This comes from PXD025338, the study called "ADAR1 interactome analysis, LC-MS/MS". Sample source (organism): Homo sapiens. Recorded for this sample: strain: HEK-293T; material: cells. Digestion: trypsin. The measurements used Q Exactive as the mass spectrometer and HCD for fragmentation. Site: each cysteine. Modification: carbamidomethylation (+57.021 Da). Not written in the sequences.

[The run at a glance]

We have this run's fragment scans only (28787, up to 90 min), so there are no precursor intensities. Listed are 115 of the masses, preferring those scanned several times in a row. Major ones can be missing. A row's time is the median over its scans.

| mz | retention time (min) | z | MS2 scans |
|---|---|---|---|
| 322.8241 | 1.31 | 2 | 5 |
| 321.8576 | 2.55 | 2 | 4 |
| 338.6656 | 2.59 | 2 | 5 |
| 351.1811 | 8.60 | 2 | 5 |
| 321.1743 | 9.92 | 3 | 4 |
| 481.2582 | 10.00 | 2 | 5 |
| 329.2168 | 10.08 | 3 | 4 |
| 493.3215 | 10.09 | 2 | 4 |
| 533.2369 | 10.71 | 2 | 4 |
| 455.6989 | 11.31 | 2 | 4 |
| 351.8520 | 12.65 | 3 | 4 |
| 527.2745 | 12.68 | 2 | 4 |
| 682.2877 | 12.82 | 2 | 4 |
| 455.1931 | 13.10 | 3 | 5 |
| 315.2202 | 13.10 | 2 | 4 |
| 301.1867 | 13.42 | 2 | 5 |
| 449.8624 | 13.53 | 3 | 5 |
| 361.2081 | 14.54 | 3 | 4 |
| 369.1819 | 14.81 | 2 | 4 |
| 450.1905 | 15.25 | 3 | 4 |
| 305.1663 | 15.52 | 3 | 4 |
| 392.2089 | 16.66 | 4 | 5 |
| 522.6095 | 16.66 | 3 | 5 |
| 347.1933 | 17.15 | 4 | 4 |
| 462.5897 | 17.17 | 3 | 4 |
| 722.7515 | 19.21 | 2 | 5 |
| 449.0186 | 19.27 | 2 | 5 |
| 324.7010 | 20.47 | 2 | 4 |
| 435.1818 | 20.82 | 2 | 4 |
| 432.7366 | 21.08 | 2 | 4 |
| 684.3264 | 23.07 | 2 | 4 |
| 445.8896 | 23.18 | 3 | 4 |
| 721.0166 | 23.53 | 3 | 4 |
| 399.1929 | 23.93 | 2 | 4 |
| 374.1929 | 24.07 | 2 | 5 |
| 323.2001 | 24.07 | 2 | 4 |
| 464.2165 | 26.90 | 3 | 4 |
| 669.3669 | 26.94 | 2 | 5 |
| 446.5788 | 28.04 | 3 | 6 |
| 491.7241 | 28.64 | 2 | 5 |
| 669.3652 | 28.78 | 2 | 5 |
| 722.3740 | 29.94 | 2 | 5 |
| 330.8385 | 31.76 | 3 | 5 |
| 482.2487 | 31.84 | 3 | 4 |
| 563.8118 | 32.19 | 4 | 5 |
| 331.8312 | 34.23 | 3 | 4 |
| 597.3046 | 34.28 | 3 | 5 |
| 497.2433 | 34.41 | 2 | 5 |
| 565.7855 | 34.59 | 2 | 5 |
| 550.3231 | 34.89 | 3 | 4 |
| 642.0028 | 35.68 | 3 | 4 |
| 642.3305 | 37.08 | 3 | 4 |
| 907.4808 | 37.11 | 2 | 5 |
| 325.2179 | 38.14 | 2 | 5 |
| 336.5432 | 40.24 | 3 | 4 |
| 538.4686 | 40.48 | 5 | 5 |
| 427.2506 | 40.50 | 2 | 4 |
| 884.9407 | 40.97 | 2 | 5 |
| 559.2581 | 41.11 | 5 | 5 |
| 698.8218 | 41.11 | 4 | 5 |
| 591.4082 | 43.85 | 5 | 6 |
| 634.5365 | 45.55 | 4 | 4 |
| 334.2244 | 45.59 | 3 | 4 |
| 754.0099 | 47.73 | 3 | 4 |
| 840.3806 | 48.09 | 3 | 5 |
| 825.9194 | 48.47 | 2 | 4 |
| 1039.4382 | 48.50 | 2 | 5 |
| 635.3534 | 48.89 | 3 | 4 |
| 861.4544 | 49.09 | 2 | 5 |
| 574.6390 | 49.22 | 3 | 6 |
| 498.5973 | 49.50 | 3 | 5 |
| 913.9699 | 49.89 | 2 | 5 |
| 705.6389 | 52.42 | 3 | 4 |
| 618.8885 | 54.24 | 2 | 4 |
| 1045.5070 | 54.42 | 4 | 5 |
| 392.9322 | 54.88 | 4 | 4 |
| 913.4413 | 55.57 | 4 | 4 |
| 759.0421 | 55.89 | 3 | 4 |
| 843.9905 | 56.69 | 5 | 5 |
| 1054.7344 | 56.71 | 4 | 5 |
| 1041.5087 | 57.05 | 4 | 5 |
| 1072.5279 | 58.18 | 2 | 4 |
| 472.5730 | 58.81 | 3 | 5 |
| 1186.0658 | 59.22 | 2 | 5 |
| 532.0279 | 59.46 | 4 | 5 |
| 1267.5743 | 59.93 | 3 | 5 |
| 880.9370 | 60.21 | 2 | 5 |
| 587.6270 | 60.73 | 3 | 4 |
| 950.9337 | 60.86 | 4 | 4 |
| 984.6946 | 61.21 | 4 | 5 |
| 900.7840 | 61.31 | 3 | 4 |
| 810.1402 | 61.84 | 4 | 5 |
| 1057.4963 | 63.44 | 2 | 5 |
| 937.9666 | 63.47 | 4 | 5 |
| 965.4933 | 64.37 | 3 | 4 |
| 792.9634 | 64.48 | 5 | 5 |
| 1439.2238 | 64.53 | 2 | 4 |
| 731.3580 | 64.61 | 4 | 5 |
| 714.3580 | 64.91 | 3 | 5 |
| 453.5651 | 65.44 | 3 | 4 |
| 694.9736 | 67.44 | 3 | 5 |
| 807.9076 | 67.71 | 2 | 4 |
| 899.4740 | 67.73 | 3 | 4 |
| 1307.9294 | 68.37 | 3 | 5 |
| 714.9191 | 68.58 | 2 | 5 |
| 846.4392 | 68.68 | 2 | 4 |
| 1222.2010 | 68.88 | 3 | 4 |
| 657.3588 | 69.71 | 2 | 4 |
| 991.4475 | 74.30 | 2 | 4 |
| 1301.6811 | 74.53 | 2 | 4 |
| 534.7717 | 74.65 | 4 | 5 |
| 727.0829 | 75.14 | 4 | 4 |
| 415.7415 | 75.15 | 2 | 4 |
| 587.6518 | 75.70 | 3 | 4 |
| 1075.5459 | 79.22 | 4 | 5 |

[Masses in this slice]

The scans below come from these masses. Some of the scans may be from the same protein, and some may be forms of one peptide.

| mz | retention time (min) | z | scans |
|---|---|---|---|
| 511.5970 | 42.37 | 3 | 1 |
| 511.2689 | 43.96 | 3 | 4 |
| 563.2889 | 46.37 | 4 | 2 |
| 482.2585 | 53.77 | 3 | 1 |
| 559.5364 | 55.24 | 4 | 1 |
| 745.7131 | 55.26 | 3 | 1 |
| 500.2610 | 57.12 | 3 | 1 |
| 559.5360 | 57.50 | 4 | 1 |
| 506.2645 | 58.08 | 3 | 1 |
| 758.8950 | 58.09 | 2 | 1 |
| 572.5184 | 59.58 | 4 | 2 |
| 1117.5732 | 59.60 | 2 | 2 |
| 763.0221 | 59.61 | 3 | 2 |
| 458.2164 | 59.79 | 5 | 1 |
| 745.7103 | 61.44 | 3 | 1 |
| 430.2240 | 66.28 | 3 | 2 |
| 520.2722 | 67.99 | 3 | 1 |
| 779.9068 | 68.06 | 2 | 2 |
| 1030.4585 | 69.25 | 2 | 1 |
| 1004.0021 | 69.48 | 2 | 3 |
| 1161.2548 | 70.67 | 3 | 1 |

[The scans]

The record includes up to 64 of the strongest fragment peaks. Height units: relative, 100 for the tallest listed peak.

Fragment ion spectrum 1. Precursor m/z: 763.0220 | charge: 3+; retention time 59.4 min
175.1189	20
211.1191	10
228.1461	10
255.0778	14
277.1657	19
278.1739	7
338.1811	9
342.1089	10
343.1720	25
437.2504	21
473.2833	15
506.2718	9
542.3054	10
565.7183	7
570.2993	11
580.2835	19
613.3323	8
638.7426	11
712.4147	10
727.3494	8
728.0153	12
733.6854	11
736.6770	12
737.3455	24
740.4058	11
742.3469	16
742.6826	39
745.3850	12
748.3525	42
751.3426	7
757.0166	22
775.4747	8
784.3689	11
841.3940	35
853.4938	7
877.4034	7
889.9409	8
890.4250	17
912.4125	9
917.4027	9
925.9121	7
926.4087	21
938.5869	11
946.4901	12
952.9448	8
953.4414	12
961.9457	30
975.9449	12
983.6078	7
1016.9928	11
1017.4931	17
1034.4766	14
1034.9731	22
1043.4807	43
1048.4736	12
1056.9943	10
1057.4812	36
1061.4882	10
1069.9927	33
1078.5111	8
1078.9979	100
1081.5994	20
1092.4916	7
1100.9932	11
Labelled peaks: 175.1189 = y1, 211.1191 = b2-NH3, 228.1461 = b2, 338.1811 = y2, 343.1720 = b3, 437.2504 = y3, 542.3054 = a5, 570.2993 = b5, 712.4147 = a7, 740.4058 = b7, 757.0166 = parent-H2O³⁺, 853.4938 = b8, 925.9121 = b16²⁺, 1081.5994 = b10
Top hit: ARDINAVLIDMERQGDVYR and an iron(III) ion in place of three protons (+52.911 Da), position not fixed by the fragments 0.90
Source protein: Double-stranded RNA-specific adenosine deaminase (ADAR, P55265)

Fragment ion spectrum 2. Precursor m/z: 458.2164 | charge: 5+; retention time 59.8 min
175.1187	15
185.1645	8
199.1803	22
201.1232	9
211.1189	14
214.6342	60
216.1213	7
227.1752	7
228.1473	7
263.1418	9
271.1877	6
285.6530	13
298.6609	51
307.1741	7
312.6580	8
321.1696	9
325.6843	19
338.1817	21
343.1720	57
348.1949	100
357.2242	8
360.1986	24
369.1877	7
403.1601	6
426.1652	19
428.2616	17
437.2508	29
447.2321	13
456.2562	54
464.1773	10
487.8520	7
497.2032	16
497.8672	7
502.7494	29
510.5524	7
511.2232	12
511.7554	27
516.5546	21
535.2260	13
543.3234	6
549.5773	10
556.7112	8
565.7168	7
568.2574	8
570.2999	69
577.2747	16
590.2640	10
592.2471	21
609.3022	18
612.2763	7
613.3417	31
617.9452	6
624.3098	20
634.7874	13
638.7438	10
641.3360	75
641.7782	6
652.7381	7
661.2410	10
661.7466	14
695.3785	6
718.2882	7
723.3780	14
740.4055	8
Same neutral mass as scan 1, in a different charge state and at about the same time. A modification may sit on another residue here, which would move the fragments between the two sites. The peaks in common include that scan's b2, b3, b5, b7, y1, y2 and y3.
Labelled peaks: 175.1187 = y1, 199.1803 = int(LI-CO), 211.1189 = b2-NH3, 227.1752 = int(LI), 228.1473 = b2, 285.6530 = b5²⁺, 312.6580 = b6-NH3²⁺, 321.1696 = b6²⁺, 338.1817 = y2, 343.1720 = b3, 428.2616 = a4, 437.2508 = y3, 447.2321 = y7²⁺, 456.2562 = b4, 502.7494 = y8-H2O²⁺, 511.7554 = y8²⁺, 516.5546 = y12³⁺, 549.5773 = y13³⁺, 570.2999 = b5, 577.2747 = y9²⁺, 609.3022 = y5, 613.3417 = a6, 624.3098 = b6-NH3, 641.3360 = b6, 652.7381 = y10-NH3²⁺, 661.2410 = y10²⁺, 661.7466 = y10²⁺ isotope, 723.3780 = b7-NH3, 740.4055 = b7
Top hit: ARDINAVLIDMERQGDVYR with an iron(III) ion in place of three protons (+52.911 Da) (unlocalised) 0.90
Source protein: Double-stranded RNA-specific adenosine deaminase (ADAR, P55265)

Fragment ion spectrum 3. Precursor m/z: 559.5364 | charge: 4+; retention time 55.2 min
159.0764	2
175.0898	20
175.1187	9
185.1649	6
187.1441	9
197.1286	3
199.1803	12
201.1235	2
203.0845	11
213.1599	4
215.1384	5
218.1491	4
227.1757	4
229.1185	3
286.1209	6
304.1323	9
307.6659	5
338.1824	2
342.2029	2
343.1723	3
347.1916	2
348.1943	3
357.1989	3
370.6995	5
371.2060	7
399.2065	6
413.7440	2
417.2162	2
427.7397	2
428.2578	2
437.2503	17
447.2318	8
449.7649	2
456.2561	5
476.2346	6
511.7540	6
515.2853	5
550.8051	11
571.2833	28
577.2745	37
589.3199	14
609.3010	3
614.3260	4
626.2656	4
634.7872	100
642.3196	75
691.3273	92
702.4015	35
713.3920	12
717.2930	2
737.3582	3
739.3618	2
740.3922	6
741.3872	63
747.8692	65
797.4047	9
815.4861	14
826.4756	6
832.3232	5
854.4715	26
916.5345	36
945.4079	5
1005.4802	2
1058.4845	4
Against scan 1, the neutral mass is about 51.93 Da lighter. The peaks in common include that scan's b3, y1, y2 and y3.
Labelled peaks: 175.1187 = y1, 185.1649 = int(VL-CO), 199.1803 = int(LI-CO), 201.1235 = int(DI-CO), 213.1599 = int(VL), 227.1757 = int(LI), 229.1185 = int(DI), 338.1824 = y2, 342.2029 = int(LID), 343.1723 = b3, 427.7397 = b8²⁺, 428.2578 = a4, 437.2503 = y3, 447.2318 = y7²⁺, 456.2561 = b4, 511.7540 = y8²⁺, 571.2833 = b5, 577.2745 = y9²⁺, 609.3010 = y5, 614.3260 = a6, 634.7872 = y10²⁺, 642.3196 = b6, 691.3273 = y11²⁺, 713.3920 = a7, 737.3582 = y6, 739.3618 = y12-NH3²⁺, 741.3872 = b7, 747.8692 = y12²⁺, 797.4047 = y13²⁺, 826.4756 = a8, 854.4715 = b8, 1005.4802 = y8-NH3
Top hit: ARDIN[Deamidated]AVLIDMERQGDVYR 0.99
Source protein: Double-stranded RNA-specific adenosine deaminase (ADAR, P55265)

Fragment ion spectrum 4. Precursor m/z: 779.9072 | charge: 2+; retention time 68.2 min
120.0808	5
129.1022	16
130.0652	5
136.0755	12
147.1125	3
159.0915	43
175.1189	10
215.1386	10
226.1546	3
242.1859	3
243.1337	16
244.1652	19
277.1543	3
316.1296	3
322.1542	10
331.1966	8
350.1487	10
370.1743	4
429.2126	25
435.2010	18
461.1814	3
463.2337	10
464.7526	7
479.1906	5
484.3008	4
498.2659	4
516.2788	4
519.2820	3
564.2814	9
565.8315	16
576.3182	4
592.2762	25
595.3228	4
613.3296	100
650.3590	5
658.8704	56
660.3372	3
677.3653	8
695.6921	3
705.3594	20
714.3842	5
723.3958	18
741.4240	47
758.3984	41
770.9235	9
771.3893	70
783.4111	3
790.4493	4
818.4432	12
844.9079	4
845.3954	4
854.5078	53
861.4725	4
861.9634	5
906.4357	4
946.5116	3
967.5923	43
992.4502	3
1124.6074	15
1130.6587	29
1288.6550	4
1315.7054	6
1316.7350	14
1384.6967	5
Labelled peaks: no ion series assigned
Top hit: unknown

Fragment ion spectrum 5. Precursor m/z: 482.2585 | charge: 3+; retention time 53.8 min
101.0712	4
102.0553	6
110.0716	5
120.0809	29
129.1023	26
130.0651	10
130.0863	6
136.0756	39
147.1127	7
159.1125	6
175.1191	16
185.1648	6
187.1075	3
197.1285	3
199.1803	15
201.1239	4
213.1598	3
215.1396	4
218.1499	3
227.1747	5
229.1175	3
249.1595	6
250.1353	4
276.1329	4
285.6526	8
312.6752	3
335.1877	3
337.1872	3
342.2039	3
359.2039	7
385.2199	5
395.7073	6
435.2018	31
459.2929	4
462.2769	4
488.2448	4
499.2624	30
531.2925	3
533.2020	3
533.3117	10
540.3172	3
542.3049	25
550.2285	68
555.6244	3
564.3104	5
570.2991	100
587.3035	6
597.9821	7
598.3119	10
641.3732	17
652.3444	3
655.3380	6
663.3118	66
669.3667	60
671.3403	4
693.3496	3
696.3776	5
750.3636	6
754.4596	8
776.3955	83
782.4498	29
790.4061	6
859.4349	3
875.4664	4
Labelled peaks: 102.0553 = imm(E), 175.1191 = y1, 185.1648 = int(VL-CO), 199.1803 = int(LI-CO), 201.1239 = int(DI-CO), 213.1598 = int(VL), 227.1747 = int(LI), 229.1175 = int(DI), 250.1353 = b4²⁺, 285.6526 = b5²⁺, 335.1877 = b6²⁺, 342.2039 = int(LID), 385.2199 = b3, 435.2018 = y3, 499.2624 = b4, 533.2020 = y4-NH3, 542.3049 = a5, 550.2285 = y4, 570.2991 = b5, 641.3732 = a6, 652.3444 = b6-NH3, 663.3118 = y5, 669.3667 = b6, 754.4596 = a7, 776.3955 = y6, 782.4498 = b7, 875.4664 = y7
Top hit: RDINAVLIDMER 0.99
Source protein: Double-stranded RNA-specific adenosine deaminase (ADAR, P55265)

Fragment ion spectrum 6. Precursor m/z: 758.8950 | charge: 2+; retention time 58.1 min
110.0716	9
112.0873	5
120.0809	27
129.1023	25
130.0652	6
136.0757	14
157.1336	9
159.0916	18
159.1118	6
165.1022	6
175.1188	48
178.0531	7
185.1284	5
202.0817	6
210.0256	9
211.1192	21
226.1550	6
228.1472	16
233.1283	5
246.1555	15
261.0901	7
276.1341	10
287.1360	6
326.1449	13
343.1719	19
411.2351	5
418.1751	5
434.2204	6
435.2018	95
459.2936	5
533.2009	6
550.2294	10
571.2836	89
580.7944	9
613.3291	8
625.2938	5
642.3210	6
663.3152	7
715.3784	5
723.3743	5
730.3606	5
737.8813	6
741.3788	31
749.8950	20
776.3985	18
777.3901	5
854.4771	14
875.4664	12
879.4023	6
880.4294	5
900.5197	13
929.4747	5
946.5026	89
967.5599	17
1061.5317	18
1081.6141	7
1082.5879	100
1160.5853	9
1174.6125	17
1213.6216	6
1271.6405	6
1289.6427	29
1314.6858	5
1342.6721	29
Against scan 3, the neutral mass is about 718.34 Da lighter. Shared peaks include scan 3's b3, b5, b6, b8 and y1.
Labelled peaks: 112.0873 = imm(R-NH3), 175.1188 = y1, 211.1192 = b2-NH3, 228.1472 = b2, 261.0901 = int(ME), 287.1360 = y2-NH3, 326.1449 = b3-NH3, 343.1719 = b3, 418.1751 = y3-NH3, 435.2018 = y3, 533.2009 = y4-NH3, 550.2294 = y4, 571.2836 = b5, 625.2938 = b6-NH3, 642.3210 = b6, 663.3152 = y5, 723.3743 = y12²⁺, 749.8950 = parent-H2O²⁺, 776.3985 = y6, 854.4771 = b8, 875.4664 = y7, 929.4747 = y8-NH3, 946.5026 = y8, 967.5599 = b9, 1061.5317 = y9, 1082.5879 = b10, 1174.6125 = y10, 1213.6216 = b11, 1271.6405 = y11-H2O, 1289.6427 = y11, 1342.6721 = b12
Top hit: ARDIN[Deamidated]AVLIDMER 0.99
Source protein: Double-stranded RNA-specific adenosine deaminase (ADAR, P55265)

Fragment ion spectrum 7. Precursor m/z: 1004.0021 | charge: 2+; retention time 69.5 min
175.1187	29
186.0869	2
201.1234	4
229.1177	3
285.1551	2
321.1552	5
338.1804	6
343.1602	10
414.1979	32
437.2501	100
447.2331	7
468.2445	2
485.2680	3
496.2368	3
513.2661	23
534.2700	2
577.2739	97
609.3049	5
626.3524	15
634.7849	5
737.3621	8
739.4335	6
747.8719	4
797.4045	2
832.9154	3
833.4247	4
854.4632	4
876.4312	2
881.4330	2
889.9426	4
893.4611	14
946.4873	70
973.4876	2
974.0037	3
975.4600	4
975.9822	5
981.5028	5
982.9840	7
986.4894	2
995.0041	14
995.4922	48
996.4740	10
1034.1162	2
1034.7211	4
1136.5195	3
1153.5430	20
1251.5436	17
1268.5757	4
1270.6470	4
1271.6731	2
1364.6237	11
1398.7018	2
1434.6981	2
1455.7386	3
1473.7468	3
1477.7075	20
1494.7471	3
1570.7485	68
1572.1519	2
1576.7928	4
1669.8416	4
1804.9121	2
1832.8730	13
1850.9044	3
Against scan 3, this peptide measures about 228.13 Da lighter. The peaks in common include that scan's y2, y3, y5, y6, y9²⁺, y10²⁺, y12²⁺ and y13²⁺. Shifted by that mass: that scan's b5 to 343.1602 (b3 here), b6 to 414.1979 (b4 here), b7 to 513.2661 (b5 here), b8 to 626.3524 (b6 here).
Labelled peaks: 175.1187 = y1, 186.0869 = int(NA), 201.1234 = a2, 229.1177 = b2, 285.1551 = int(NAV), 321.1552 = y2-NH3, 338.1804 = y2, 343.1602 = b3, 414.1979 = b4, 437.2501 = y3, 485.2680 = a5, 496.2368 = b5-NH3, 513.2661 = b5, 534.2700 = y4-H2O, 577.2739 = y9²⁺, 609.3049 = y5, 626.3524 = b6, 634.7849 = y10²⁺, 737.3621 = y6, 739.4335 = b7, 747.8719 = y12²⁺, 797.4045 = y13²⁺, 832.9154 = y14²⁺, 833.4247 = y14²⁺ isotope, 854.4632 = b8, 876.4312 = y7-NH3, 881.4330 = y15-NH3²⁺, 889.9426 = y15²⁺, 893.4611 = y7, 946.4873 = y16²⁺, 995.0041 = parent-H2O²⁺, 995.4922 = parent-NH3²⁺, 1136.5195 = y9-NH3, 1153.5430 = y9, 1251.5436 = y10-NH3, 1268.5757 = y10, 1270.6470 = b11, 1364.6237 = y11-NH3, 1398.7018 = b12, 1455.7386 = b13, 1477.7075 = y12-NH3, 1494.7471 = y12, 1570.7485 = b14, 1576.7928 = y13-NH3, 1669.8416 = b15, 1832.8730 = b16
Top hit: DINAVLIDMERQGDVYR 0.99
Source protein: Double-stranded RNA-specific adenosine deaminase (ADAR, P55265)

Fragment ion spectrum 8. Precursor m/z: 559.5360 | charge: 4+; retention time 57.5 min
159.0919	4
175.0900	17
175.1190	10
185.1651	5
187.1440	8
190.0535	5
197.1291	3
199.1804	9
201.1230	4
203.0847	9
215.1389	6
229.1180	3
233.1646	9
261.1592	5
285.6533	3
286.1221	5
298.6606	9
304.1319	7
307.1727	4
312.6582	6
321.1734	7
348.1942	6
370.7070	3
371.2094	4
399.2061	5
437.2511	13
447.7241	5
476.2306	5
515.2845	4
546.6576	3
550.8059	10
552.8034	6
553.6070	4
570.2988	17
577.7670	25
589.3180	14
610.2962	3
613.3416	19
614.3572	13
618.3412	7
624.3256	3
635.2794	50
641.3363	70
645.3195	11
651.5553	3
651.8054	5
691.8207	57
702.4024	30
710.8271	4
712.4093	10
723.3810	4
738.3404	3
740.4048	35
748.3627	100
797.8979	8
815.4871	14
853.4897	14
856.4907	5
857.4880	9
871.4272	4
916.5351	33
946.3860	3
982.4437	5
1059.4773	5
Compared with scan 1, the neutral mass is about 51.93 Da lighter. The peaks in common include scan 1's b5, b7, b8, y1 and y3.
Labelled peaks: 175.1190 = y1, 201.1230 = int(DI-CO), 229.1180 = int(DI), 285.6533 = b5²⁺, 312.6582 = b6-NH3²⁺, 321.1734 = b6²⁺, 370.7070 = b7²⁺, 437.2511 = y3, 447.7241 = y7²⁺, 570.2988 = b5, 577.7670 = y9²⁺, 613.3416 = a6, 635.2794 = y10²⁺, 641.3363 = b6, 691.8207 = y11²⁺, 712.4093 = a7, 723.3810 = b7-NH3, 738.3404 = y6, 740.4048 = b7, 748.3627 = y12²⁺, 797.8979 = y13²⁺, 853.4897 = b8
Top hit: ARDINAVLIDMERQ[Deamidated]GDVYR 0.95
Source protein: Double-stranded RNA-specific adenosine deaminase (ADAR, P55265)

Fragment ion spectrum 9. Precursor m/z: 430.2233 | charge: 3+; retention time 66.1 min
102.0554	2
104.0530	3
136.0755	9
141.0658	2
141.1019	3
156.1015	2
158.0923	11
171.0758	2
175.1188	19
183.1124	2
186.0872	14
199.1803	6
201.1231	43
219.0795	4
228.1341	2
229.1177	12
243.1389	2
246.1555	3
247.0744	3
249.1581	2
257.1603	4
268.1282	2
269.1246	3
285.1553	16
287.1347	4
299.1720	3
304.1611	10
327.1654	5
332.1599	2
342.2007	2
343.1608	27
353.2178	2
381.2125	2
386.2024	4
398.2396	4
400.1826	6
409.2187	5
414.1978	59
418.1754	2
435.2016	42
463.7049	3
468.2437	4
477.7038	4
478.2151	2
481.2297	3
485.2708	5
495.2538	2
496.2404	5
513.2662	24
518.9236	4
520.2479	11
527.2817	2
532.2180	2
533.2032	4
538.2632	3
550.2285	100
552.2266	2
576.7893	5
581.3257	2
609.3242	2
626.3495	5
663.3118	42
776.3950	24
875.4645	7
Relative to scan 5, the neutral mass is about 156.11 Da lighter. The peaks in common include scan 5's y1, y3, y4, y5, y6 and y7. Shifted by that mass: that scan's b3 to 229.1177 (b2 here), b4 to 343.1608 (b3 here), b5 to 414.1978 (b4 here), b6 to 513.2662 (b5 here), b7 to 626.3495 (b6 here).
Labelled peaks: 102.0554 = imm(E), 104.0530 = imm(M), 158.0923 = y1-NH3, 175.1188 = y1, 186.0872 = int(NA), 201.1231 = a2, 219.0795 = int(DM-CO), 228.1341 = int(IN), 229.1177 = b2, 247.0744 = int(DM), 285.1553 = int(NAV), 287.1347 = y2-NH3, 299.1720 = int(INA), 304.1611 = y2, 332.1599 = y5²⁺, 342.2007 = int(LID), 343.1608 = b3, 386.2024 = a4, 398.2396 = int(INAV), 414.1978 = b4, 418.1754 = y3-NH3, 435.2016 = y3, 485.2708 = a5, 495.2538 = b5-H2O, 496.2404 = b5-NH3, 513.2662 = b5, 532.2180 = y4-H2O, 533.2032 = y4-NH3, 550.2285 = y4, 609.3242 = b6-NH3, 626.3495 = b6, 663.3118 = y5, 776.3950 = y6, 875.4645 = y7
Top hit: DINAVLIDMER 0.99
Source protein: Double-stranded RNA-specific adenosine deaminase (ADAR, P55265)

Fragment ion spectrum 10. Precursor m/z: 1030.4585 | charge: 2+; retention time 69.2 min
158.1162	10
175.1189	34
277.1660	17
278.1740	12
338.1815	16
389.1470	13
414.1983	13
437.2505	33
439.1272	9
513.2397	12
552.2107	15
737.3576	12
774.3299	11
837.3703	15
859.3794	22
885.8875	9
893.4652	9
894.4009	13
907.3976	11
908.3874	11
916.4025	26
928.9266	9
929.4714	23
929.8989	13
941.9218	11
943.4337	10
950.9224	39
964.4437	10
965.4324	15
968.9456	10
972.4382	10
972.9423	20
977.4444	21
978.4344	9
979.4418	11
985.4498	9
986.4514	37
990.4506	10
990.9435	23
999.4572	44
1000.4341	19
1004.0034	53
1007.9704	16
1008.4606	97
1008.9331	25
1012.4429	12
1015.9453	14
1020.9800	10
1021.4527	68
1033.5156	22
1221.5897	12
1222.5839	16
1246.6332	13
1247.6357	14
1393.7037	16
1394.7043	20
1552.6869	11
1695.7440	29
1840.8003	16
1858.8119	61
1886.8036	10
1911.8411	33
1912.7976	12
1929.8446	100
Against scan 7, the neutral mass is about 52.91 Da heavier. The peaks in common include scan 7's b4, y1, y2, y3, y6 and y7. Moved by the same mass, divided by the ion's charge: that scan's y12²⁺ to 774.3299, y14²⁺ to 859.3794, y15²⁺ to 916.4025, y16²⁺ to 972.9423.
Labelled peaks: 175.1189 = y1, 338.1815 = y2, 414.1983 = b4, 437.2505 = y3, 737.3576 = y6, 774.3299 = y12²⁺, 859.3794 = y14²⁺, 893.4652 = y7, 907.3976 = y15-H2O²⁺, 916.4025 = y15²⁺, 972.9423 = y16²⁺, 1021.4527 = parent-H2O²⁺
Top hit: DINAVLIDMERQGDVYR and an iron(III) ion in place of three protons (+52.911 Da), position not fixed by the fragments 0.90
Source protein: Double-stranded RNA-specific adenosine deaminase (ADAR, P55265)

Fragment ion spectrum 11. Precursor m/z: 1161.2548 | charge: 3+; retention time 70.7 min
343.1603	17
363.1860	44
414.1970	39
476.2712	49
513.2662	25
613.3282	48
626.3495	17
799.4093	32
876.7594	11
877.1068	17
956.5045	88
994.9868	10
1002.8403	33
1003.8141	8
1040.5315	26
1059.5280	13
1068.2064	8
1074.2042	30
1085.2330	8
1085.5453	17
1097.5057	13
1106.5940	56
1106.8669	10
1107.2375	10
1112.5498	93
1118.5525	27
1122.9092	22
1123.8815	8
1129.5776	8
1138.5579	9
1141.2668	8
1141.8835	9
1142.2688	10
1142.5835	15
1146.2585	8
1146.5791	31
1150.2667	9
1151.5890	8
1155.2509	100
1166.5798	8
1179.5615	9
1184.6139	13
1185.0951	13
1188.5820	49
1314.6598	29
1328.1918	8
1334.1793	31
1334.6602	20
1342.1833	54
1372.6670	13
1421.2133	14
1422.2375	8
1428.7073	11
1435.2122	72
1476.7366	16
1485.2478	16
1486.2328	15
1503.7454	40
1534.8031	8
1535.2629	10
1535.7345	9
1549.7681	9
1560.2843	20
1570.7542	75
Against scan 7, the neutral mass is about 1474.75 Da heavier. The peaks in common include that scan's b3, b4, b5, b6 and b14. Moved by the same mass, divided by the ion's charge: scan 7's y9²⁺ to 1314.6598 (y22²⁺ here), y12²⁺ to 1485.2478 (y25²⁺ here).
Labelled peaks: 343.1603 = b3, 363.1860 = y3, 414.1970 = b4, 476.2712 = y4, 513.2662 = b5, 613.3282 = y5, 626.3495 = b6, 799.4093 = y6, 956.5045 = y16²⁺, 994.9868 = b17²⁺, 1097.5057 = b10-NH3, 1106.5940 = y9, 1122.9092 = y29³⁺, 1155.2509 = parent-H2O³⁺, 1184.6139 = y20²⁺, 1188.5820 = b21²⁺, 1314.6598 = y22²⁺, 1342.1833 = b24²⁺, 1428.7073 = y24²⁺, 1435.2122 = b25²⁺, 1476.7366 = y13-NH3, 1485.2478 = y25²⁺, 1503.7454 = b26²⁺, 1560.2843 = b27²⁺, 1570.7542 = b14
Top hit: DINAVLIDMERQGDVYRQGTTPPIWHLTDK 0.90
Source protein: Double-stranded RNA-specific adenosine deaminase (ADAR, P55265)

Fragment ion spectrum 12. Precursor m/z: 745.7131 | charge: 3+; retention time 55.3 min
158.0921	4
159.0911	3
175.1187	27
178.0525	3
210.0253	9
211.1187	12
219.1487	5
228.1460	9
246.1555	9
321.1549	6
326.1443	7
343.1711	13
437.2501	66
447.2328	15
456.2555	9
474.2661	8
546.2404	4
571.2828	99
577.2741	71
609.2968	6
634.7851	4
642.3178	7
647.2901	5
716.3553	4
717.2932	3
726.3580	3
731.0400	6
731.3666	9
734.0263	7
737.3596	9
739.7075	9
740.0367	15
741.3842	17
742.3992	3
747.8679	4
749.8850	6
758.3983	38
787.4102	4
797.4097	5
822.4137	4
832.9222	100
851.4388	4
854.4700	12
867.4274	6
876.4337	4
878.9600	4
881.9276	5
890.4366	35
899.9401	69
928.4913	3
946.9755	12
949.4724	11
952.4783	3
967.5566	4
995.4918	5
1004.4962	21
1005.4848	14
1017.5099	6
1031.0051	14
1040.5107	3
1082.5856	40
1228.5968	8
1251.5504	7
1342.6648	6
Same neutral mass as scan 3, in a different charge state and at about the same time. The peaks in common include scan 3's y3, y5, y6, y7²⁺, y9²⁺, y10²⁺, y12²⁺ and y13²⁺.
Labelled peaks: 158.0921 = y1-NH3, 175.1187 = y1, 211.1187 = b2-NH3, 228.1460 = b2, 321.1549 = y2-NH3, 326.1443 = b3-NH3, 343.1711 = b3, 437.2501 = y3, 447.2328 = y7²⁺, 456.2555 = b4, 571.2828 = b5, 577.2741 = y9²⁺, 609.2968 = y5, 634.7851 = y10²⁺, 642.3178 = b6, 737.3596 = y6, 739.7075 = parent-H2O³⁺, 740.0367 = parent-NH3³⁺, 741.3842 = b7, 747.8679 = y12²⁺, 749.8850 = b13²⁺, 797.4097 = y13²⁺, 832.9222 = y14²⁺, 854.4700 = b8, 876.4337 = y7-NH3, 881.9276 = y15-NH3²⁺, 890.4366 = y15²⁺, 899.9401 = b16²⁺, 946.9755 = y16²⁺, 949.4724 = b17²⁺, 967.5566 = b9, 995.4918 = y17-H2O²⁺, 1004.4962 = y17²⁺, 1031.0051 = b18²⁺, 1082.5856 = b10, 1251.5504 = y10-NH3, 1342.6648 = b12
Top hit: ARDIN[Deamidated]AVLIDMERQGDVYR 0.99
Source protein: Double-stranded RNA-specific adenosine deaminase (ADAR, P55265)

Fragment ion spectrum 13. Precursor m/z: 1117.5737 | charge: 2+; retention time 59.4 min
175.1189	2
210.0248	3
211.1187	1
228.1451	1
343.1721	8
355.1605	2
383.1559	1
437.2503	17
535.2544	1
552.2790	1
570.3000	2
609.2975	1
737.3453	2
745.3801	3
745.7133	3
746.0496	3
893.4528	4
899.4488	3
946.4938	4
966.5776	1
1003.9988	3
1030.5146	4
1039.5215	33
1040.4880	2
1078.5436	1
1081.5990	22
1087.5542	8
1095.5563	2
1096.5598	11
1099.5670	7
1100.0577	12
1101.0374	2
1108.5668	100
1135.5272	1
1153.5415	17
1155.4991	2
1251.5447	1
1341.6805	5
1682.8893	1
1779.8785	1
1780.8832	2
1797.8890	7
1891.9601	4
Against scan 8, the neutral mass is about 0.98 Da lighter. Shared peaks include that scan's b5, y1 and y3.
Labelled peaks: 175.1189 = y1, 211.1187 = b2-NH3, 228.1451 = b2, 343.1721 = b3, 437.2503 = y3, 535.2544 = y4-NH3, 552.2790 = y4, 570.3000 = b5, 609.2975 = y5, 893.4528 = y7, 899.4488 = b16²⁺, 946.4938 = y16²⁺, 966.5776 = b9, 1003.9988 = y17²⁺, 1030.5146 = b18²⁺, 1081.5990 = b10, 1108.5668 = parent-H2O²⁺, 1135.5272 = y9-H2O, 1153.5415 = y9, 1251.5447 = y10-NH3, 1341.6805 = b12, 1779.8785 = b16-H2O, 1780.8832 = b16-H2O isotope, 1797.8890 = b16, 1891.9601 = y16
Top hit: ARDINAVLIDMERQGDVYR 0.99
Source protein: Double-stranded RNA-specific adenosine deaminase (ADAR, P55265)

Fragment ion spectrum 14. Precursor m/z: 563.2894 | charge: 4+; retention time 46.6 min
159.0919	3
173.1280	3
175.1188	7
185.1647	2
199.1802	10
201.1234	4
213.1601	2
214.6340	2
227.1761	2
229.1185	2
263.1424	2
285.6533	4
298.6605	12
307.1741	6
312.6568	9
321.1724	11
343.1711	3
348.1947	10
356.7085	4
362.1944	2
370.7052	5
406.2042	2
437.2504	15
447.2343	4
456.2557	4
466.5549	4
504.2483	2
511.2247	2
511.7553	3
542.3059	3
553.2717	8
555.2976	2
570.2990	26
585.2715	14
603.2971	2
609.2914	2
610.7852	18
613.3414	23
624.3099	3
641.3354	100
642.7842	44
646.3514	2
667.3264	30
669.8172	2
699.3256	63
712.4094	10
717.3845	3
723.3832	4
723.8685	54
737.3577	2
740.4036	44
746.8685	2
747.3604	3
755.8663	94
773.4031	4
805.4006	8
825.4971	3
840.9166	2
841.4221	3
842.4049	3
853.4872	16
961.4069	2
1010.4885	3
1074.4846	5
Relative to scan 13, this peptide measures about 16.00 Da heavier. The peaks in common include that scan's b3, b5, y1 and y3.
Labelled peaks: 175.1188 = y1, 185.1647 = int(VL-CO), 199.1802 = int(LI-CO), 201.1234 = int(DI-CO), 213.1601 = int(VL), 227.1761 = int(LI), 229.1185 = int(DI), 285.6533 = b5²⁺, 312.6568 = b6-NH3²⁺, 321.1724 = b6²⁺, 343.1711 = b3, 362.1944 = b7-NH3²⁺, 370.7052 = b7²⁺, 437.2504 = y3, 447.2343 = y7²⁺, 456.2557 = b4, 466.5549 = y11³⁺, 504.2483 = y12³⁺, 511.7553 = y8²⁺, 542.3059 = a5, 553.2717 = b5-NH3, 570.2990 = b5, 585.2715 = y9²⁺, 610.7852 = y10-CH4SO²⁺, 613.3414 = a6, 624.3099 = b6-NH3, 641.3354 = b6, 642.7842 = y10²⁺, 667.3264 = y11-CH4SO²⁺, 699.3256 = y11²⁺, 712.4094 = a7, 723.3832 = b7-NH3, 723.8685 = y12-CH4SO²⁺, 737.3577 = y6, 740.4036 = b7, 746.8685 = y12-H2O²⁺, 747.3604 = y12-NH3²⁺, 755.8663 = y12²⁺, 773.4031 = y13-CH4SO²⁺, 805.4006 = y13²⁺, 825.4971 = a8, 840.9166 = y14²⁺, 841.4221 = b15-NH3²⁺, 853.4872 = b8
Top hit: ARDINAVLIDM[Oxidation]ERQGDVYR 0.99
Source protein: Double-stranded RNA-specific adenosine deaminase (ADAR, P55265)

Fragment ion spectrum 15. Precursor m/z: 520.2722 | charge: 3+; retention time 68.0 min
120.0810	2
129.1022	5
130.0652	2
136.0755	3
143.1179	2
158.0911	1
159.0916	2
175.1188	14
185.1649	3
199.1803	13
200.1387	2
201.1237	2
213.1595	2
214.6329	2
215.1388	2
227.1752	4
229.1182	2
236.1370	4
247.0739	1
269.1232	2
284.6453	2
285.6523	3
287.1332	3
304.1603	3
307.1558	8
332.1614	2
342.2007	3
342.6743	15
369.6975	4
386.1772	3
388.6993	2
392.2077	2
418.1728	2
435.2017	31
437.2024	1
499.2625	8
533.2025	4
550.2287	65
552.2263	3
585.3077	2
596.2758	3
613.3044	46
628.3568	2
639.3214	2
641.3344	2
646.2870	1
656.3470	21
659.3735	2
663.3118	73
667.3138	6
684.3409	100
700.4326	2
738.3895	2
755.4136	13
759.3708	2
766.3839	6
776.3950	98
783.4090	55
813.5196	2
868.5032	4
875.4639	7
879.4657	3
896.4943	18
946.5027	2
Compared with scan 6, the neutral mass is about 42.02 Da heavier. Shared peaks include that scan's y1, y3, y4, y5, y6, y7 and y8. Shifted by that mass: that scan's b5 to 613.3044, b6 to 684.3409, b8 to 896.4943.
Labelled peaks: 158.0911 = y1-NH3, 175.1188 = y1, 185.1649 = int(VL-CO), 199.1803 = int(LI-CO), 201.1237 = int(DI-CO), 213.1595 = int(VL), 227.1752 = int(LI), 229.1182 = int(DI), 247.0739 = int(DM), 287.1332 = y2-NH3, 304.1603 = y2, 307.1558 = b5²⁺, 332.1614 = y5²⁺, 342.2007 = int(LID), 342.6743 = b6²⁺, 386.1772 = b3, 388.6993 = y6²⁺, 392.2077 = b7²⁺, 418.1728 = y3-NH3, 435.2017 = y3, 499.2625 = b4, 533.2025 = y4-NH3, 550.2287 = y4, 585.3077 = a5, 596.2758 = b5-NH3, 613.3044 = b5, 646.2870 = y5-NH3, 656.3470 = a6, 663.3118 = y5, 667.3138 = b6-NH3, 684.3409 = b6, 755.4136 = a7, 759.3708 = y6-NH3, 766.3839 = b7-NH3, 776.3950 = y6, 783.4090 = b7, 868.5032 = a8, 875.4639 = y7, 879.4657 = b8-NH3, 896.4943 = b8, 946.5027 = y8
Top hit: [Carbamyl]-ARDINAVLIDMER 0.80
Source protein: Double-stranded RNA-specific adenosine deaminase (ADAR, P55265), if the peptide is right

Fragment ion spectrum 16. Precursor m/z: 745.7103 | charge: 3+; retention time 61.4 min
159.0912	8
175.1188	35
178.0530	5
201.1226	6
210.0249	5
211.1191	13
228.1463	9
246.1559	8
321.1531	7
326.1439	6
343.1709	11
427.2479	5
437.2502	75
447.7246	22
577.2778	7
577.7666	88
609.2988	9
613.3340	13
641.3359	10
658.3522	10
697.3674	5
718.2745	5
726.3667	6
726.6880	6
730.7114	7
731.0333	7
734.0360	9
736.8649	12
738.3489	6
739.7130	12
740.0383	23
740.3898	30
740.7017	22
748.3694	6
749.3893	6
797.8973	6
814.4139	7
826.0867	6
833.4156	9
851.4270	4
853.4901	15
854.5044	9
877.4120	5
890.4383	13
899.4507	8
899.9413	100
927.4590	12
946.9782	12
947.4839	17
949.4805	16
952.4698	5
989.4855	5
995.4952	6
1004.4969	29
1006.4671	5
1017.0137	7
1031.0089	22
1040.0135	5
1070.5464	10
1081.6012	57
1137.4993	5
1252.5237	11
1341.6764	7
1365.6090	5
The same neutral mass as scan 8, in a different charge state, but 4 min later. Recurring here: that scan's b8, y1, y3, y6, y7²⁺, y9²⁺, y12²⁺ and y13²⁺.
Labelled peaks: 175.1188 = y1, 211.1191 = b2-NH3, 228.1463 = b2, 321.1531 = y2-NH3, 326.1439 = b3-NH3, 343.1709 = b3, 427.2479 = b8²⁺, 437.2502 = y3, 447.7246 = y7²⁺, 577.7666 = y9²⁺, 609.2988 = y5, 641.3359 = b6, 738.3489 = y6, 739.7130 = parent-H2O³⁺, 740.0383 = parent-NH3³⁺, 740.3898 = b13-H2O²⁺, 748.3694 = y12²⁺, 749.3893 = b13²⁺, 797.8973 = y13²⁺, 833.4156 = y14²⁺, 853.4901 = b8, 877.4120 = y7-NH3, 890.4383 = y15²⁺, 899.9413 = b16²⁺, 946.9782 = y16²⁺, 947.4839 = y16²⁺ isotope, 949.4805 = b17²⁺, 995.4952 = y17-H2O²⁺, 1004.4969 = y17²⁺, 1006.4671 = y8-NH3, 1031.0089 = b18²⁺, 1081.6012 = b10, 1137.4993 = y9-NH3, 1252.5237 = y10-NH3, 1341.6764 = b12, 1365.6090 = y11-NH3
Top hit: ARDINAVLIDMERQ[Deamidated]GDVYR 0.98
Source protein: Double-stranded RNA-specific adenosine deaminase (ADAR, P55265)

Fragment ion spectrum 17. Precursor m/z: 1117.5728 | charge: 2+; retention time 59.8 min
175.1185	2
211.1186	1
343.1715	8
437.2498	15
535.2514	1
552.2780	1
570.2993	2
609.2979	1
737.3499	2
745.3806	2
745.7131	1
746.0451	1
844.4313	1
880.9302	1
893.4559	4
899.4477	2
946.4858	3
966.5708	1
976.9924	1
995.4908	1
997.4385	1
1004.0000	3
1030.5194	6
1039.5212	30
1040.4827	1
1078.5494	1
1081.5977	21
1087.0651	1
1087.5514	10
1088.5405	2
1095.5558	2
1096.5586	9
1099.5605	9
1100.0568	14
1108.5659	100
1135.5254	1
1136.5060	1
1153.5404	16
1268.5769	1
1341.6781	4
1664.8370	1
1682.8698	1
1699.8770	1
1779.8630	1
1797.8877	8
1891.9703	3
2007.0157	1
Same precursor as scan 13 and at about the same time. Shared peaks include scan 13's y3, y4, y5, y7, y9, y16, y16²⁺ and y17²⁺.
Labelled peaks: 175.1185 = y1, 211.1186 = b2-NH3, 343.1715 = b3, 437.2498 = y3, 535.2514 = y4-NH3, 552.2780 = y4, 570.2993 = b5, 609.2979 = y5, 737.3499 = y6, 893.4559 = y7, 899.4477 = b16²⁺, 946.4858 = y16²⁺, 966.5708 = b9, 995.4908 = y17-NH3²⁺, 1004.0000 = y17²⁺, 1030.5194 = b18²⁺, 1081.5977 = b10, 1108.5659 = parent-H2O²⁺, 1135.5254 = y9-H2O, 1136.5060 = y9-NH3, 1153.5404 = y9, 1268.5769 = y10, 1341.6781 = b12, 1664.8370 = y14, 1682.8698 = b15, 1779.8630 = b16-H2O, 1797.8877 = b16, 1891.9703 = y16
Top hit: ARDINAVLIDMERQGDVYR 0.99
Source protein: Double-stranded RNA-specific adenosine deaminase (ADAR, P55265)

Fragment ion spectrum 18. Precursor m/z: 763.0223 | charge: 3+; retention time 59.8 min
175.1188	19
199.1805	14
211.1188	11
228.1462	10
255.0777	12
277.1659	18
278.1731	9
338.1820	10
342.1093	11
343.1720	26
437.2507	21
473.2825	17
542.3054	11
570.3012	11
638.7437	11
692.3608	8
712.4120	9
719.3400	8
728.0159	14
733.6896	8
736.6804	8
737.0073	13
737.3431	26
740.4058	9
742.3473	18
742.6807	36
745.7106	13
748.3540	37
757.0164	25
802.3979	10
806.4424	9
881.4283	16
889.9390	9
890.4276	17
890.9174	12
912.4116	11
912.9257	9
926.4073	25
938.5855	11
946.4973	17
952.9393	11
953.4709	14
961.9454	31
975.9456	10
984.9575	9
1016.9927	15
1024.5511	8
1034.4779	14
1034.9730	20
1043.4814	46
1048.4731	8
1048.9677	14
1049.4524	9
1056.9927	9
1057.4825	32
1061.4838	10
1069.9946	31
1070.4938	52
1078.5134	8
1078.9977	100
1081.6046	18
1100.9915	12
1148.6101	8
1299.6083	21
Same neutral mass as scan 2, at another charge and at about the same time. A modification may sit on another residue here, which would move the fragments between the two sites. Shared peaks include scan 2's b2, b3, b5, b7, y1, y2 and y3.
Labelled peaks: 175.1188 = y1, 211.1188 = b2-NH3, 228.1462 = b2, 338.1820 = y2, 343.1720 = b3, 437.2507 = y3, 542.3054 = a5, 570.3012 = b5, 712.4120 = a7, 719.3400 = y6-H2O, 740.4058 = b7, 757.0164 = parent-H2O³⁺, 1081.6046 = b10
Top hit: ARDINAVLIDMERQGDVYR with an iron(III) ion in place of three protons (+52.911 Da) (unlocalised) 0.90
Source protein: Double-stranded RNA-specific adenosine deaminase (ADAR, P55265)

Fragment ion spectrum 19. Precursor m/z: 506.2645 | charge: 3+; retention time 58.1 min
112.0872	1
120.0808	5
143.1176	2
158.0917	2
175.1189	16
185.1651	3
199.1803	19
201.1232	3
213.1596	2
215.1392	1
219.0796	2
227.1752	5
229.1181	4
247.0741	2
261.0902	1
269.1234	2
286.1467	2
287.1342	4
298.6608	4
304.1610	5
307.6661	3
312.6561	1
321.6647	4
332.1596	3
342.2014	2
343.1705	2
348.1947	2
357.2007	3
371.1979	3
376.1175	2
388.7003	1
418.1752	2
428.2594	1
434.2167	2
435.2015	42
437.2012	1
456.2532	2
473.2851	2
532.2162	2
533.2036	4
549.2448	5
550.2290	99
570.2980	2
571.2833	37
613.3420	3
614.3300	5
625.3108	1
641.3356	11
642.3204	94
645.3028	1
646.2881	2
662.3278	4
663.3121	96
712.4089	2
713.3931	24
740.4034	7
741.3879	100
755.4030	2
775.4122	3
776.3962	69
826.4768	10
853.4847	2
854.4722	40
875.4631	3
Same neutral mass as scan 6, at another charge and at about the same time. The peaks in common include that scan's b6, b8, y1, y3, y4, y5, y6 and y7.
Labelled peaks: 112.0872 = imm(R-NH3), 158.0917 = y1-NH3, 175.1189 = y1, 185.1651 = int(VL-CO), 199.1803 = int(LI-CO), 201.1232 = int(DI-CO), 213.1596 = int(VL), 219.0796 = int(DM-CO), 227.1752 = int(LI), 229.1181 = int(DI), 247.0741 = int(DM), 261.0902 = int(ME), 286.1467 = b5²⁺, 287.1342 = y2-NH3, 304.1610 = y2, 312.6561 = b6-H2O²⁺, 321.6647 = b6²⁺, 332.1596 = y5²⁺, 342.2014 = int(LID), 343.1705 = b3, 371.1979 = b7²⁺, 376.1175 = int(DME), 388.7003 = y6²⁺, 418.1752 = y3-NH3, 428.2594 = a4, 435.2015 = y3, 456.2532 = b4, 532.2162 = y4-H2O, 533.2036 = y4-NH3, 550.2290 = y4, 571.2833 = b5, 642.3204 = b6, 645.3028 = y5-H2O, 646.2881 = y5-NH3, 663.3121 = y5, 713.3931 = a7, 741.3879 = b7, 776.3962 = y6, 826.4768 = a8, 854.4722 = b8, 875.4631 = y7
Top hit: ARDIN[Deamidated]AVLIDMER 0.99
Source protein: Double-stranded RNA-specific adenosine deaminase (ADAR, P55265)

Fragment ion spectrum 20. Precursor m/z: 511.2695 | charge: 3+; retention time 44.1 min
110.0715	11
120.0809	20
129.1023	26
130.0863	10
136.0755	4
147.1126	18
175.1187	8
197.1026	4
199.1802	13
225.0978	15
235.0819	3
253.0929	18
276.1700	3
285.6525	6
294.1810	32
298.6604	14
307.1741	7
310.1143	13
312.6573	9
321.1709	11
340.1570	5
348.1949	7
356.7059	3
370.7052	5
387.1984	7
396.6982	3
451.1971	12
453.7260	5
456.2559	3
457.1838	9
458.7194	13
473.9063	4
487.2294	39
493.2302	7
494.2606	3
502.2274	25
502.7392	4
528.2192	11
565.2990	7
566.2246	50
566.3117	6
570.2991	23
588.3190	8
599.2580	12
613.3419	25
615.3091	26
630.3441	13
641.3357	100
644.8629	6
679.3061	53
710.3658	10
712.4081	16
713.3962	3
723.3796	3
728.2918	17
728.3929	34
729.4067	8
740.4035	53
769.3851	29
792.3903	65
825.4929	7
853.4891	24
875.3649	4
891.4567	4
Against scan 14, this peptide measures about 718.34 Da lighter. Recurring here: scan 14's b5, b5²⁺, b6, b6²⁺, b7, b7²⁺, b8 and y1. Shifted by that mass, divided by the ion's charge: scan 14's y11²⁺ to 340.1570 (y5²⁺ here), y12²⁺ to 396.6982 (y6²⁺ here).
Labelled peaks: 175.1187 = y1, 285.6525 = b5²⁺, 312.6573 = b6-NH3²⁺, 321.1709 = b6²⁺, 340.1570 = y5²⁺, 370.7052 = b7²⁺, 387.1984 = y3-CH4SO, 396.6982 = y6²⁺, 451.1971 = y3, 456.2559 = b4, 502.2274 = y4-CH4SO, 566.2246 = y4, 570.2991 = b5, 613.3419 = a6, 615.3091 = y5-CH4SO, 641.3357 = b6, 679.3061 = y5, 712.4081 = a7, 723.3796 = b7-NH3, 728.3929 = y6-CH4SO, 740.4035 = b7, 792.3903 = y6, 825.4929 = a8, 853.4891 = b8, 891.4567 = y7
Top hit: ARDINAVLIDM[Oxidation]ER 0.99
Source protein: Double-stranded RNA-specific adenosine deaminase (ADAR, P55265)

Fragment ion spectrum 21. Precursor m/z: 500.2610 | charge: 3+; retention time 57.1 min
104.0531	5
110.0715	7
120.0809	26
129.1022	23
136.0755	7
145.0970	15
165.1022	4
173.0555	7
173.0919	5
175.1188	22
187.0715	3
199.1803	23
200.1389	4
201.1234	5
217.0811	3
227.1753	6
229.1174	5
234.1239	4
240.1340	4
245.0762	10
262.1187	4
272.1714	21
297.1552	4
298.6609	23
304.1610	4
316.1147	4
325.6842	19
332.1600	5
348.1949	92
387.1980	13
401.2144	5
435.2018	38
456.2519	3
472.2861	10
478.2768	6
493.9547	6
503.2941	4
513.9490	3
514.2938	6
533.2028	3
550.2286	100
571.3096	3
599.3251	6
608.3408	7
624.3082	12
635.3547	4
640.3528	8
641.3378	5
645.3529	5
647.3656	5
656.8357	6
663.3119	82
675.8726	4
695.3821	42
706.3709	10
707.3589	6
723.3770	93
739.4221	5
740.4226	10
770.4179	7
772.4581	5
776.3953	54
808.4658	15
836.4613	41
Against scan 19, the neutral mass is about 18.01 Da lighter. Recurring here: that scan's b4, y1, y2, y3, y4, y5, y5²⁺ and y6. Shifted by that mass: that scan's b6 to 624.3082, b7 to 723.3770, b8 to 836.4613.
Labelled peaks: 104.0531 = imm(M), 175.1188 = y1, 199.1803 = int(LI-CO), 201.1234 = int(DI-CO), 227.1753 = int(LI), 229.1174 = int(DI), 304.1610 = y2, 332.1600 = y5²⁺, 435.2018 = y3, 456.2519 = b4, 533.2028 = y4-NH3, 550.2286 = y4, 624.3082 = b6, 663.3119 = y5, 695.3821 = a7, 723.3770 = b7, 776.3953 = y6, 808.4658 = a8, 836.4613 = b8
Top hit: ARDIN[Ammonia-loss]AVLIDMER 0.65
Source protein: Double-stranded RNA-specific adenosine deaminase (ADAR, P55265), if the peptide is right

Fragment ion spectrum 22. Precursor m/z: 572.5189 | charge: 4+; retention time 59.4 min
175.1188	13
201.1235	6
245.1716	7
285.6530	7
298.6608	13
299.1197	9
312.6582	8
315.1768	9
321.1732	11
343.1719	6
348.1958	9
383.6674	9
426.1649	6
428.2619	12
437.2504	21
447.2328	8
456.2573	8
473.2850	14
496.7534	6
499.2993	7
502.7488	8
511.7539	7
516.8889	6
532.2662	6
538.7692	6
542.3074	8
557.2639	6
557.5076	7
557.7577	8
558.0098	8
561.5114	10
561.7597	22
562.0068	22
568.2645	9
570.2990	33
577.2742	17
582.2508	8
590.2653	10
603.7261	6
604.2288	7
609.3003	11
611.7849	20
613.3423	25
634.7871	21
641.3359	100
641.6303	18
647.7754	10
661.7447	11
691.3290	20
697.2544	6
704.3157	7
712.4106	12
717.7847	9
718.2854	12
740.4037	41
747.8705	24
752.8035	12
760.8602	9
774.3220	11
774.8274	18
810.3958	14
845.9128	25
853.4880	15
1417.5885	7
Same neutral mass as scan 2, at another charge and at about the same time. Recurring here: scan 2's b6²⁺, b7, y1, y3, y5, y7²⁺, y8²⁺ and y9²⁺.
Labelled peaks: 175.1188 = y1, 285.6530 = b5²⁺, 312.6582 = b6-NH3²⁺, 315.1768 = a3, 321.1732 = b6²⁺, 343.1719 = b3, 428.2619 = a4, 437.2504 = y3, 447.2328 = y7²⁺, 456.2573 = b4, 502.7488 = y8-H2O²⁺, 511.7539 = y8²⁺, 542.3074 = a5, 568.2645 = parent-NH3⁴⁺, 570.2990 = b5, 577.2742 = y9²⁺, 609.3003 = y5, 613.3423 = a6, 641.3359 = b6, 712.4106 = a7, 717.7847 = y11²⁺, 718.2854 = y11²⁺ isotope, 740.4037 = b7, 774.3220 = y12²⁺, 774.8274 = y12²⁺ isotope, 853.4880 = b8
Top hit: ARDINAVLIDMERQGDVYR and an iron(III) ion in place of three protons (+52.911 Da), position not fixed by the fragments 0.90
Source protein: Double-stranded RNA-specific adenosine deaminase (ADAR, P55265)

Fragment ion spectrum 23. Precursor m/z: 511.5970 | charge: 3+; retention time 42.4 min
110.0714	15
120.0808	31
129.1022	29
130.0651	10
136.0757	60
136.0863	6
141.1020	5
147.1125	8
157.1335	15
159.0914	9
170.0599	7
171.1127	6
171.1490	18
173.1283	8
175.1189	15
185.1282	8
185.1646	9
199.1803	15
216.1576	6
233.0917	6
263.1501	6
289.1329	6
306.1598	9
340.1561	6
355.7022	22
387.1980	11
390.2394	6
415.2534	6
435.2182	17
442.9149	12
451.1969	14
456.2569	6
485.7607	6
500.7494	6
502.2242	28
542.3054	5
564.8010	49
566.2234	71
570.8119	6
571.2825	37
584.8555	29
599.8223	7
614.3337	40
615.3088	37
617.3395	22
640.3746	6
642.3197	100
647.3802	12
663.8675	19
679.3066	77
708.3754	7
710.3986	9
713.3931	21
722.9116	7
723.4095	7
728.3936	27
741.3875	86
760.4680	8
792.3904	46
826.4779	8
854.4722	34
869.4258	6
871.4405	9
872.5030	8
Against scan 20, this peptide measures about 0.98 Da heavier. Recurring here: scan 20's b4, y1, y3, y4, y5, y5²⁺ and y6. Shifted by that mass: scan 20's b5 to 571.2825, b6 to 642.3197, b7 to 741.3875, b8 to 854.4722.
Labelled peaks: 171.1127 = int(AV), 175.1189 = y1, 340.1561 = y5²⁺, 387.1980 = y3-CH4SO, 451.1969 = y3, 456.2569 = b4, 502.2242 = y4-CH4SO, 566.2234 = y4, 571.2825 = b5, 615.3088 = b11²⁺, 642.3197 = b6, 679.3066 = y5, 713.3931 = a7, 728.3936 = y6-CH4SO, 741.3875 = b7, 792.3904 = y6, 826.4779 = a8, 854.4722 = b8
Top hit: ARDIN[Deamidated]AVLIDM[Oxidation]ER 0.99
Source protein: Double-stranded RNA-specific adenosine deaminase (ADAR, P55265)

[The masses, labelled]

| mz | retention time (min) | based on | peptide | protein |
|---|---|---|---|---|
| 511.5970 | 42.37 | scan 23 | ARDIN[Deamidated]AVLIDM[Oxidation]ER | ADAR |
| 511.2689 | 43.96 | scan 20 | ARDINAVLIDM[Oxidation]ER | ADAR |
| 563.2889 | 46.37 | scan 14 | ARDINAVLIDM[Oxidation]ERQGDVYR | ADAR |
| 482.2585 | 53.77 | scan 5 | RDINAVLIDMER | ADAR |
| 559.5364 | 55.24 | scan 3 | ARDIN[Deamidated]AVLIDMERQGDVYR | ADAR |
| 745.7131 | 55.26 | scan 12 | ARDIN[Deamidated]AVLIDMERQGDVYR | ADAR |
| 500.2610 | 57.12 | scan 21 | ARDIN[Ammonia-loss]AVLIDMER (uncertain) | ADAR, if the peptide is right |
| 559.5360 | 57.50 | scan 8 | ARDINAVLIDMERQ[Deamidated]GDVYR | ADAR |
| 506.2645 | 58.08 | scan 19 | ARDIN[Deamidated]AVLIDMER | ADAR |
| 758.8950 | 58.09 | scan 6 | ARDIN[Deamidated]AVLIDMER | ADAR |
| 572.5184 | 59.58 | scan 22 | ARDINAVLIDMERQGDVYR with an iron(III) ion in place of three protons (+52.911 Da); the site is not settled | ADAR |
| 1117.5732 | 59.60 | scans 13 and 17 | ARDINAVLIDMERQGDVYR | ADAR |
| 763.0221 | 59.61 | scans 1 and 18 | ARDINAVLIDMERQGDVYR, carrying an iron(III) ion in place of three protons (+52.911 Da) at an undetermined site | ADAR |
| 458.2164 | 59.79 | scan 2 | ARDINAVLIDMERQGDVYR with an iron(III) ion in place of three protons (+52.911 Da) (unlocalised) | ADAR |
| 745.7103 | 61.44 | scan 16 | ARDINAVLIDMERQ[Deamidated]GDVYR | ADAR |
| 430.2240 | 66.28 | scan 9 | DINAVLIDMER | ADAR |
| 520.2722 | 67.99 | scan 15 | [Carbamyl]-ARDINAVLIDMER (uncertain) | ADAR, if the peptide is right |
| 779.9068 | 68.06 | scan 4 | unknown | - |
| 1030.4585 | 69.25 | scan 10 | DINAVLIDMERQGDVYR plus an iron(III) ion in place of three protons (+52.911 Da), site not determined | ADAR |
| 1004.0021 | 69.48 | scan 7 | DINAVLIDMERQGDVYR | ADAR |
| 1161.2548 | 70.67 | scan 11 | DINAVLIDMERQGDVYRQGTTPPIWHLTDK | ADAR |

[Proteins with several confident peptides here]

- Scans 1, 2, 3, 5, 6, 7, 8, 9, 10, 11, 12, 13, 14, 16, 17, 18, 19, 20, 22 and 23: 6 peptides of Double-stranded RNA-specific adenosine deaminase (ADAR, P55265). These scans cover residues 327-358 of its 1226 residues. Scans 15 and 21 may belong here too.